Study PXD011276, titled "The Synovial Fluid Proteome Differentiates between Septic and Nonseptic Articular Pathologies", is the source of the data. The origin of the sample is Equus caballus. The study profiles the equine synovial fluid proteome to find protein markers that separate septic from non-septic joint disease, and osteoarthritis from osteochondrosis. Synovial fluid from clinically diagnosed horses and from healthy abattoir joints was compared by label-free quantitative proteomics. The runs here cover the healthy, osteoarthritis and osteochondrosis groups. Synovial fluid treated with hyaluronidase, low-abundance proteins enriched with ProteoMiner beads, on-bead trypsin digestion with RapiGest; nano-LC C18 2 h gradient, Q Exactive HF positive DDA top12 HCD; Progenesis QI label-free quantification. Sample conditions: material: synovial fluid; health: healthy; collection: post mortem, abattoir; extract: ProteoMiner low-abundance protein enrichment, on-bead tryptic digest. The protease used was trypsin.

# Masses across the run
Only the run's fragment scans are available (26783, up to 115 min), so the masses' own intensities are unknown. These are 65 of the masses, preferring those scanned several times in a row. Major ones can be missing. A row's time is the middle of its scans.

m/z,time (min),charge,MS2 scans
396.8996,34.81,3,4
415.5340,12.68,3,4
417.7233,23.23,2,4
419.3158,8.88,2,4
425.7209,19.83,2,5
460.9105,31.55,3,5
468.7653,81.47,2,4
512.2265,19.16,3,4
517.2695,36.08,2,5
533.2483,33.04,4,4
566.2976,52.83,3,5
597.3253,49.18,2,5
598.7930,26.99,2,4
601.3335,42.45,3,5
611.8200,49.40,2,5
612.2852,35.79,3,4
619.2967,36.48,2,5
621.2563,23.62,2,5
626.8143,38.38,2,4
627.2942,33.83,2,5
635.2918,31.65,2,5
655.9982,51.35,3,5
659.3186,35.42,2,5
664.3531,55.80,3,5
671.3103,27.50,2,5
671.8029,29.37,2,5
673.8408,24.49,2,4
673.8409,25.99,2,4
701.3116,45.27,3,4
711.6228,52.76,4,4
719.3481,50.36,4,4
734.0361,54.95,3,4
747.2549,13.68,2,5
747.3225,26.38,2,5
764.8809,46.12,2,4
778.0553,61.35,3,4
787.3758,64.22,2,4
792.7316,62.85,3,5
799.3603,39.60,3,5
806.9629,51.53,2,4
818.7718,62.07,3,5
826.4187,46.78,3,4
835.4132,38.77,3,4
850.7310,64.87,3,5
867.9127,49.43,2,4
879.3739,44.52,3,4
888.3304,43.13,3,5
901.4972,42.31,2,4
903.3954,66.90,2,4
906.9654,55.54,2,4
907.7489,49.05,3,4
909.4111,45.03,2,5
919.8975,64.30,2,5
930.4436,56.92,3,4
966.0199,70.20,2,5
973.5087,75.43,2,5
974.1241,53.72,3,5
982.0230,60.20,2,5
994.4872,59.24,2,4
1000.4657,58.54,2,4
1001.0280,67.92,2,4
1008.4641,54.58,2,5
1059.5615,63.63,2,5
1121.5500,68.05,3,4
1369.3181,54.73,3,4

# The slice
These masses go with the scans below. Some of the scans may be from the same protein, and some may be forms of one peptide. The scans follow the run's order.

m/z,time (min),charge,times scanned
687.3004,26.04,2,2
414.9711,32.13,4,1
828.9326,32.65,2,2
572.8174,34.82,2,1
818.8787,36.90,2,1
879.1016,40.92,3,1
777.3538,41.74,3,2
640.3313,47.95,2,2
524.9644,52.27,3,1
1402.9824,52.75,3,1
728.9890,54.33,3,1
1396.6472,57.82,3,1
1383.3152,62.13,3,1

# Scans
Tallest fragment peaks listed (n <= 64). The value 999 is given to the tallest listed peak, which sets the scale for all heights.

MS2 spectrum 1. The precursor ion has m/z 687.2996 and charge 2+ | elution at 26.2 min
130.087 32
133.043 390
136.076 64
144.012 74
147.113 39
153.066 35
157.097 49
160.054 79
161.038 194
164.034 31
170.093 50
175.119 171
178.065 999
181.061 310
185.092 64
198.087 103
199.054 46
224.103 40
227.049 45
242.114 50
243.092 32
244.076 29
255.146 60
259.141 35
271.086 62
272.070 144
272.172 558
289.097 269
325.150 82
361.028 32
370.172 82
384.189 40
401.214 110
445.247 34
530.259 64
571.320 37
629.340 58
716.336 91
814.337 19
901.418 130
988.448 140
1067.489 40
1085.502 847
Peak annotations:
m/z 175.119: y1 +R
m/z 272.172: y2 +P
m/z 401.214: y3 +E
m/z 530.259: y4 +E
m/z 716.336: y5 +W
m/z 901.418: y7 +GQ
m/z 988.448: y8 +S
m/z 1085.502: y9 +P
m/z 289.097: b2 +C[Carbamidomethyl]Q
m/z 255.146: y2-NH3
m/z 384.189: y3-NH3
m/z 1067.489: y9-H2O
m/z 271.086: b2-H2O
m/z 272.070: b2-NH3
m/z 133.043: a1
m/z 157.097: PS-CO internal
m/z 185.092: PS internal
m/z 224.103: PSG-H2O internal
m/z 242.114: PSG internal
m/z 370.172: QPSG internal
Best hit: C[Carbamidomethyl]QPSGQWEEPR, probability 99%

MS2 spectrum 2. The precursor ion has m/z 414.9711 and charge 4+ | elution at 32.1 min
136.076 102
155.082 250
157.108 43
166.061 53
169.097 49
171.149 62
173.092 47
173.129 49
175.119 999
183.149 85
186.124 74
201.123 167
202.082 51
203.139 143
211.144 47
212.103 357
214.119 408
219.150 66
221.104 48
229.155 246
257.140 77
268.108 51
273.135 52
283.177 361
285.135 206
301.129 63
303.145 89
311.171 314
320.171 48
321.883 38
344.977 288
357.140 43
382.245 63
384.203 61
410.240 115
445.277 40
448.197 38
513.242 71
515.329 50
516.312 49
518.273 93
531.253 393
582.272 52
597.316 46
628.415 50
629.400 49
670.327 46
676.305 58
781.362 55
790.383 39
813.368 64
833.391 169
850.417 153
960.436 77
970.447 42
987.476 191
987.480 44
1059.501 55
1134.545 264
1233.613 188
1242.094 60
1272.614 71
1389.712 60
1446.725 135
Peak annotations:
m/z 175.119: y1 +R
m/z 531.253: y5
m/z 850.417: y7 +YR
m/z 987.476: y8 +H
m/z 1134.545: y9 +F
m/z 1233.613: y10 +V
m/z 1389.712: y12 +GV
m/z 1446.725: y13 +G
m/z 211.144: b2 +LP
m/z 157.108: y1-H2O
m/z 513.242: y5-H2O
m/z 670.327: y6-NH3
m/z 833.391: y7-NH3
m/z 970.447: y8-NH3
m/z 183.149: a2
m/z 212.103: PGG internal
m/z 214.119: GGV internal
m/z 311.171: PGGV internal
m/z 357.140: PGSD internal
m/z 384.203: VFH internal
m/z 410.240: PGGVV internal
m/z 448.197: FHY internal
m/z 136.076: imm Y
Best hit: LPGGVVFHYRPGSDR, probability 99%

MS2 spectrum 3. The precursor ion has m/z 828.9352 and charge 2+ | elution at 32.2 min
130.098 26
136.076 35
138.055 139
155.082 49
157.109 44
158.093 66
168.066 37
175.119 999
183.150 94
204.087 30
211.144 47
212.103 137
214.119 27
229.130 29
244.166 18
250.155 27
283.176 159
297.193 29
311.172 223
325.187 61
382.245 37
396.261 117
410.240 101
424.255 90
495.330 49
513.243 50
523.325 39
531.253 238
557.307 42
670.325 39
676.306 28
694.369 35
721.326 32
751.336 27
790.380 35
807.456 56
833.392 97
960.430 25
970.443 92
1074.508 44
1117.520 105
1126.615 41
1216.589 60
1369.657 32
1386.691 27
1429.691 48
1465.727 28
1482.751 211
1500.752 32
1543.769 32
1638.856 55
The same neutral mass as scan 2, at another charge and at about the same time. The peaks in common include that scan's b2, y1 and y5.
Peak annotations:
m/z 175.119: y1 +R
m/z 531.253: y5
m/z 1543.769: y14
m/z 211.144: b2 +LP
m/z 325.187: b4 +GG
m/z 424.255: b5 +V
m/z 523.325: b6 +V
m/z 807.456: b8 +FH
m/z 1126.615: b10 +YR
m/z 1482.751: b14
m/z 157.109: y1-H2O
m/z 158.093: y1-NH3
m/z 513.243: y5-H2O
m/z 670.325: y6-NH3
m/z 833.392: y7-NH3
m/z 970.443: y8-NH3
m/z 1117.520: y9-NH3
m/z 1216.589: y10-NH3
m/z 1429.691: y13-NH3
m/z 250.155: b3-H2O
m/z 1465.727: b14-NH3
m/z 183.150: a2
m/z 297.193: a4
m/z 396.261: a5
m/z 495.330: a6
m/z 155.082: PG internal
m/z 212.103: PGG internal
m/z 214.119: GGV internal
m/z 311.172: PGGV internal
m/z 410.240: PGGVV internal
m/z 557.307: PGGVVF internal
m/z 136.076: imm Y
Best hit: LPGGVVFHYRPGSDR, probability 99%

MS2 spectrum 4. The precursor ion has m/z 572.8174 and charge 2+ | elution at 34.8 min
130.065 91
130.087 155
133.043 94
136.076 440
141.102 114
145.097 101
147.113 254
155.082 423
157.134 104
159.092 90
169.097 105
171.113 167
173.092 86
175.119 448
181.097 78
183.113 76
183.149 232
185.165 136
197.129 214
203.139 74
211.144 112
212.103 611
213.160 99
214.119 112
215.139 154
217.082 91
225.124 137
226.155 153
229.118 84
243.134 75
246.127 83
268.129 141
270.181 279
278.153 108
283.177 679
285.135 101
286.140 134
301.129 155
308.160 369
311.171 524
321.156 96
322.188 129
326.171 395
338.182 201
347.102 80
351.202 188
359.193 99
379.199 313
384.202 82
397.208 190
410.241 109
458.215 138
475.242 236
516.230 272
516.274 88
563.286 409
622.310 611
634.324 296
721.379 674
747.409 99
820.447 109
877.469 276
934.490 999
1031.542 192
Against scan 2, this peptide measures about 512.24 Da lighter. Recurring here: scan 2's b2 and y1. Moved by the same mass: that scan's y7 to 338.182 (y2 here), y8 to 475.242 (y3 here), y9 to 622.310 (y4 here), y10 to 721.379 (y5 here), y12 to 877.469 (y7 here).
Peak annotations:
m/z 175.119: y1 +R
m/z 338.182: y2 +Y
m/z 475.242: y3 +H
m/z 622.310: y4 +F
m/z 721.379: y5 +V
m/z 820.447: y6 +V
m/z 877.469: y7 +G
m/z 934.490: y8 +G
m/z 1031.542: y9 +P
m/z 516.274: y9^2+
m/z 211.144: b2 +LP
m/z 321.156: y2-NH3
m/z 458.215: y3-NH3
m/z 183.149: a2
m/z 212.103: PGG internal
m/z 214.119: GGV internal
m/z 311.171: PGGV internal
m/z 384.202: VFH internal
m/z 410.241: PGGVV internal
m/z 136.076: imm Y
Best hit: LPGGVVFHYR, probability 99%

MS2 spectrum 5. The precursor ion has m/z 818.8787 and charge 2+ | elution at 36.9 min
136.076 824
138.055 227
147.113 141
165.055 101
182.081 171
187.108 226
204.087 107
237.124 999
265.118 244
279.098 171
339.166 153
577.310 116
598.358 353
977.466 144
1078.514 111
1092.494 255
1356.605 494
Peak annotations:
m/z 182.081: y1 +Y
m/z 265.118: b2 +TY
m/z 577.310: b5 +GVR
m/z 977.466: b9
m/z 1078.514: b10 +T
m/z 1356.605: b12 +YD
m/z 237.124: a2
m/z 279.098: YD internal
m/z 136.076: imm Y
Best hit: TYGVRPSSETYDVY, probability 90%

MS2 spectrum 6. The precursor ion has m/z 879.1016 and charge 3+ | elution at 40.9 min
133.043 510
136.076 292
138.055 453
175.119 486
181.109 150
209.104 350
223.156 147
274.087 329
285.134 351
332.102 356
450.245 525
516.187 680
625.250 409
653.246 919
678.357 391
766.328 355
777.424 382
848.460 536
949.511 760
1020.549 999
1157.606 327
Peak annotations:
m/z 175.119: y1 +R
m/z 450.245: y4 +GAF
m/z 678.357: y6 +VE
m/z 777.424: y7 +V
m/z 848.460: y8 +A
m/z 949.511: y9 +T
m/z 1020.549: y10 +A
m/z 1157.606: y11 +H
m/z 274.087: b2 +[Acetyl]-AC[Carbamidomethyl]
m/z 516.187: b5 +GNA
m/z 653.246: b6 +H
m/z 766.328: b7 +I
m/z 625.250: a6
m/z 181.109: AH-CO internal
m/z 209.104: AH internal
m/z 285.134: FH internal
m/z 332.102: C[Carbamidomethyl]GN internal
m/z 133.043: imm C(cam)
Best hit: [Acetyl]-AC[Carbamidomethyl]GNAHIGKPAPDFHATAVVEGAFR, probability 99%

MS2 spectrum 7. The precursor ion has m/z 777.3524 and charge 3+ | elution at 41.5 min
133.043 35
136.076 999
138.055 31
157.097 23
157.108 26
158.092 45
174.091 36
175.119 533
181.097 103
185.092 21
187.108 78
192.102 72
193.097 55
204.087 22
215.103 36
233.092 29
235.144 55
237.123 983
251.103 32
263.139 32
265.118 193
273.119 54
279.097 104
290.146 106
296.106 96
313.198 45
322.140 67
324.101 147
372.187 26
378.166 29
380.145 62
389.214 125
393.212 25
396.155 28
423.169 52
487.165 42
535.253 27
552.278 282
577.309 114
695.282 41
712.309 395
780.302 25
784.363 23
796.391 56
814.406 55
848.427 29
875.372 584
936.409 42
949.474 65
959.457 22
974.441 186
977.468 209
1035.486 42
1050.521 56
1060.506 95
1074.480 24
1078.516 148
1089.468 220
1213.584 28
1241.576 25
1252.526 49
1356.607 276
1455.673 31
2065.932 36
Against scan 5, the neutral mass is about 693.29 Da heavier. Recurring here: that scan's b2, b5, b9, b10 and b12. Moved by the same mass: scan 5's y1 to 875.372 (y6 here).
Peak annotations:
m/z 175.119: y1 +R
m/z 290.146: y2 +D
m/z 389.214: y3 +V
m/z 552.278: y4 +Y
m/z 712.309: y5 +C[Carbamidomethyl]
m/z 875.372: y6 +Y
m/z 974.441: y7 +V
m/z 1089.468: y8 +D
m/z 1252.526: y9 +Y
m/z 2065.932: y17
m/z 265.118: b2 +TY
m/z 322.140: b3 +G
m/z 577.309: b5 +VR
m/z 848.427: b8 +PSS
m/z 977.468: b9 +E
m/z 1078.516: b10 +T
m/z 1241.576: b11 +Y
m/z 1356.607: b12 +D
m/z 1455.673: b13 +V
m/z 157.108: y1-H2O
m/z 158.092: y1-NH3
m/z 273.119: y2-NH3
m/z 372.187: y3-NH3
m/z 535.253: y4-NH3
m/z 695.282: y5-NH3
m/z 959.457: b9-H2O
m/z 1060.506: b10-H2O
m/z 237.123: a2
m/z 949.474: a9
m/z 1050.521: a10
m/z 1213.584: a11
m/z 157.097: GV internal
m/z 185.092: PS internal
m/z 187.108: DV-CO internal
m/z 215.103: DV internal
m/z 235.144: VY-CO internal
m/z 251.103: YD-CO internal
m/z 263.139: VY internal
m/z 279.097: YD internal
m/z 296.106: YC[Carbamidomethyl]-CO internal
m/z 313.198: GVR internal
m/z 324.101: YC[Carbamidomethyl] internal
m/z 378.166: YDV internal
m/z 380.145: TYD internal
m/z 423.169: VYC[Carbamidomethyl] internal
m/z 487.165: YC[Carbamidomethyl]Y internal
m/z 133.043: imm C(cam)
m/z 136.076: imm Y
Best hit: TYGVRPSSETYDVYC[Carbamidomethyl]YVDR, probability 99%

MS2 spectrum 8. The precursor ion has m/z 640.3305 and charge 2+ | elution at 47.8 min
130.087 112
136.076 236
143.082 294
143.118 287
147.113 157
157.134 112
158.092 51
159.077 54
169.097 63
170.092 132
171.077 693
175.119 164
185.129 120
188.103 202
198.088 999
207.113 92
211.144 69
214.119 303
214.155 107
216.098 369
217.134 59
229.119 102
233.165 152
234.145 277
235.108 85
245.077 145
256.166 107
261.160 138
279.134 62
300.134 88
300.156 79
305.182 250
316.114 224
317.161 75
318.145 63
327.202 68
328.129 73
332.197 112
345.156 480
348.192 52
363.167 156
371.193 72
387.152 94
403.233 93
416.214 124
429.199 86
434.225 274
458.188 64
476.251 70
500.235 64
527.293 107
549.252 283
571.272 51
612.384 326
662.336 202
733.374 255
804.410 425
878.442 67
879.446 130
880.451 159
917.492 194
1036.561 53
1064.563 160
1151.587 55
Peak annotations:
m/z 147.113: y1 +K
m/z 234.145: y2 +S
m/z 305.182: y3 +A
m/z 476.251: y5 +NG
m/z 733.374: b7
m/z 804.410: b8 +A
m/z 130.087: y1-NH3
Best hit: HSRPGPTANGASK, probability 65%; or other, probability 35%

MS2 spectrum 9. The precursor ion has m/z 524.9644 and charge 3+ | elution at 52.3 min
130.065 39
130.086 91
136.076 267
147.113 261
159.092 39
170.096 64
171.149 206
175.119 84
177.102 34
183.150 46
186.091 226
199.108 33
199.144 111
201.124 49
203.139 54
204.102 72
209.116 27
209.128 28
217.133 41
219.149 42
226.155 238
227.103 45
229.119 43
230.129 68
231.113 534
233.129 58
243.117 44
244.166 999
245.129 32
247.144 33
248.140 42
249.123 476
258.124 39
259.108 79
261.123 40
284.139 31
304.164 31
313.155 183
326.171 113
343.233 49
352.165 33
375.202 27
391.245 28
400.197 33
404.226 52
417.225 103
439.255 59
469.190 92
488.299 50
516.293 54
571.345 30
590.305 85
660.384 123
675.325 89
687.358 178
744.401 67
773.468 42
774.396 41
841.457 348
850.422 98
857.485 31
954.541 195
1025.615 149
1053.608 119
Peak annotations:
m/z 147.113: y1 +K
m/z 244.166: y2 +P
m/z 343.233: y3 +V
m/z 571.345: y5 +DL
m/z 391.245: y7^2+ +PL
m/z 130.086: y1-NH3
m/z 226.155: y2-H2O
m/z 259.108: b2-H2O
m/z 675.325: b5-H2O
m/z 774.396: b6-H2O
m/z 249.123: a2
m/z 326.171: PLD internal
m/z 417.225: PYR internal
m/z 439.255: PLDL internal
m/z 516.293: PYRV internal
m/z 136.076: imm Y
Best hit: EFPYRVPLDLVPK, probability 85%; or other, probability 15%

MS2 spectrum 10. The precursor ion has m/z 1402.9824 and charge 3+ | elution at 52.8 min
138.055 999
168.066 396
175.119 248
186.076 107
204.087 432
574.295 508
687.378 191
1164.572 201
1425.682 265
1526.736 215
Peak annotations:
m/z 175.119: y1 +R
m/z 574.295: y5
m/z 687.378: y6 +I
m/z 1164.572: y9 +YQW
m/z 1425.682: b12
m/z 1526.736: b13 +T
Best hit: C[Carbamidomethyl]REQQSHLSSIVTPEEQEFVNN[Deamidated]NAQDYQWIGLNDR selected as M+1, probability 15%; or C[Carbamidomethyl]REQQSHLSSIVTPEEQEFVN[Deamidated]NNAQDYQWIGLNDR selected as M+1, probability 15%; or C[Carbamidomethyl]REQQSHLSSIVTPEEQEFVNNN[Deamidated]AQDYQWIGLNDR selected as M+1, probability 15%; or other, probability 55%

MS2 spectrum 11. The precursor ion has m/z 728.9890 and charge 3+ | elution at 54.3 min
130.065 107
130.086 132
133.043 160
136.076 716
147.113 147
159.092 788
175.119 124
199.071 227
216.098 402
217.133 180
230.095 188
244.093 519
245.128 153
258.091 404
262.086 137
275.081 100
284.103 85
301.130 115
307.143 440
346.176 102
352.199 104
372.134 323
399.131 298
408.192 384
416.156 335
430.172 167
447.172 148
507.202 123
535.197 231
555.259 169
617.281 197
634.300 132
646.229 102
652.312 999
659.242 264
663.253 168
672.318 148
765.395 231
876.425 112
Peak annotations:
m/z 147.113: y1 +K
m/z 307.143: y2 +C[Carbamidomethyl]
m/z 408.192: y3 +T
m/z 555.259: y4 +F
m/z 652.312: y5 +P
m/z 765.395: y6 +L
m/z 244.093: b2 +[Carbamidomethyl]-GE
m/z 430.172: b3 +W
m/z 659.242: b5 +ND
m/z 130.086: y1-NH3
m/z 634.300: y5-H2O
m/z 876.425: y7-NH3
m/z 216.098: a2
m/z 217.133: PF-CO internal
m/z 230.095: PC[Carbamidomethyl]-CO internal
m/z 245.128: PF internal
m/z 258.091: PC[Carbamidomethyl] internal
m/z 262.086: TC[Carbamidomethyl] internal
m/z 275.081: C[Carbamidomethyl]N internal
m/z 301.130: WN internal
m/z 346.176: PFT internal
m/z 372.134: PC[Carbamidomethyl]N internal
m/z 416.156: WND internal
m/z 535.197: PC[Carbamidomethyl]NY internal
m/z 663.253: PC[Carbamidomethyl]NYQ internal
m/z 133.043: imm C(cam)
m/z 136.076: imm Y
m/z 159.092: imm W
Best hit: [Carbamidomethyl]-GEWNDVPC[Carbamidomethyl]NYQLPFTC[Carbamidomethyl]K, probability 70%; or other, probability 30%

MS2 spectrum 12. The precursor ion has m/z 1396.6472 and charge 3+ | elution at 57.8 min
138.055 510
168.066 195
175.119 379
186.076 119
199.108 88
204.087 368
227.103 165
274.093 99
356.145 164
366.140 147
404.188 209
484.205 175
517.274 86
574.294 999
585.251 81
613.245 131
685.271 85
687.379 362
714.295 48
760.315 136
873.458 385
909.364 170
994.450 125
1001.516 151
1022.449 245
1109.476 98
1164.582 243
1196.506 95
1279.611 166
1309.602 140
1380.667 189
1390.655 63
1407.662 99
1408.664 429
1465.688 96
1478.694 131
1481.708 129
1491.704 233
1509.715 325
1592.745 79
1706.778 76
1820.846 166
Peak annotations:
m/z 175.119: y1 +R
m/z 404.188: y3 +ND
m/z 517.274: y4 +L
m/z 574.294: y5 +G
m/z 687.379: y6 +I
m/z 873.458: y7 +W
m/z 1001.516: y8 +Q
m/z 1164.582: y9 +Y
m/z 1279.611: y10 +D
m/z 1407.662: y11 +Q
m/z 1478.694: y12 +A
m/z 1592.745: y13 +N
m/z 1706.778: y14 +N
m/z 1820.846: y15 +N
m/z 685.271: b5
m/z 909.364: b7 +SH
m/z 1022.449: b8 +L
m/z 1109.476: b9 +S
m/z 1196.506: b10 +S
m/z 1309.602: b11 +I
m/z 1408.664: b12 +V
m/z 1509.715: b13 +T
m/z 1491.704: b13-H2O
m/z 994.450: a8
m/z 1380.667: a12
m/z 1481.708: a13
m/z 199.108: TP internal
m/z 227.103: PE internal
m/z 356.145: PEE internal
m/z 484.205: PEEQ internal
m/z 613.245: PEEQE internal
m/z 760.315: PEEQEF internal
Best hit: C[Carbamidomethyl]REQ[Ammonia-loss]QSHLSSIVTPEEQEFVNNNAQDYQWIGLNDR, probability 35%; or C[Carbamidomethyl]REQQ[Ammonia-loss]SHLSSIVTPEEQEFVNNNAQDYQWIGLNDR, probability 35%; or other, probability 30%
Positional isomers that this scan does not fully resolve.

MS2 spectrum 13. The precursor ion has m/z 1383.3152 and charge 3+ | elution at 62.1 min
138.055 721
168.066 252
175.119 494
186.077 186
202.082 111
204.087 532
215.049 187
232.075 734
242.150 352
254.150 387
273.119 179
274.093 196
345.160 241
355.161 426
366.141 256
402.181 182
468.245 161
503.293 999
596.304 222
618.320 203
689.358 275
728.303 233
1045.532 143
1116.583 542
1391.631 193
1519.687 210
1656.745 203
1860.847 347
Peak annotations:
m/z 175.119: y1 +R
m/z 503.293: y4 +QTV
m/z 618.320: y5 +D
m/z 689.358: y6 +A
m/z 1116.583: y10
m/z 1391.631: y12 +C[Carbamidomethyl]D
m/z 1519.687: y13 +Q
m/z 1656.745: y14 +H
m/z 1860.847: y16 +GF
m/z 232.075: b2 +AC[Carbamidomethyl]
m/z 345.160: b3 +L
m/z 728.303: b7-NH3
m/z 202.082: NS internal
m/z 242.150: LQ internal
m/z 273.119: NSA internal
m/z 355.161: PEQ internal
m/z 402.181: C[Carbamidomethyl]LQ internal
m/z 468.245: PEQL internal
m/z 596.304: PEQLQ internal
Best hit: AC[Carbamidomethyl]LQNSAIIATPEQLQAAYEDGFHQC[Carbamidomethyl]DAGWLADQTVR, probability 90%

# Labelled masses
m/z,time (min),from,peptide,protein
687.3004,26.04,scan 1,C[Carbamidomethyl]QPSGQWEEPR,ACAN
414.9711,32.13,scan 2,LPGGVVFHYRPGSDR,ACAN
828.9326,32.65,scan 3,LPGGVVFHYRPGSDR,ACAN
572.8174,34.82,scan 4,LPGGVVFHYR,ACAN
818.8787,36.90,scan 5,TYGVRPSSETYDVY,ACAN
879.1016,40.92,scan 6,[Acetyl]-AC[Carbamidomethyl]GNAHIGKPAPDFHATAVVEGAFR,PRDX2
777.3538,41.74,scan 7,TYGVRPSSETYDVYC[Carbamidomethyl]YVDR,ACAN
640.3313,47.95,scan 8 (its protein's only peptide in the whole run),HSRPGPTANGASK (uncertain),"TRPS1, if the peptide is right (rests on one peptide)"
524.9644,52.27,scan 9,EFPYRVPLDLVPK,Complement C5 (A0A9L0RMF3)
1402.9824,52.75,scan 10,C[Carbamidomethyl]REQQSHLSSIVTPEEQEFVNN[Deamidated]NAQDYQWIGLNDR selected as M+1 (only a guess),"ACAN, if the peptide is right"
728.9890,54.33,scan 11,[Carbamidomethyl]-GEWNDVPC[Carbamidomethyl]NYQLPFTC[Carbamidomethyl]K (uncertain),"ACAN, if the peptide is right"
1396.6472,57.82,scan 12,C[Carbamidomethyl]REQ[Ammonia-loss]QSHLSSIVTPEEQEFVNNNAQDYQWIGLNDR (only a guess),"ACAN, if the peptide is right"
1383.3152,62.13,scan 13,AC[Carbamidomethyl]LQNSAIIATPEQLQAAYEDGFHQC[Carbamidomethyl]DAGWLADQTVR,ACAN

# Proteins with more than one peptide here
- Scans 1, 2, 3, 4, 5, 7 and 13: 6 peptides of Aggrecan core protein (ACAN, F7C3C6). These scans cover residues 174-210, 480-494, 563-581 and 2625-2635 of its 2665 residues. Scans 10, 11 and 12 may belong here too.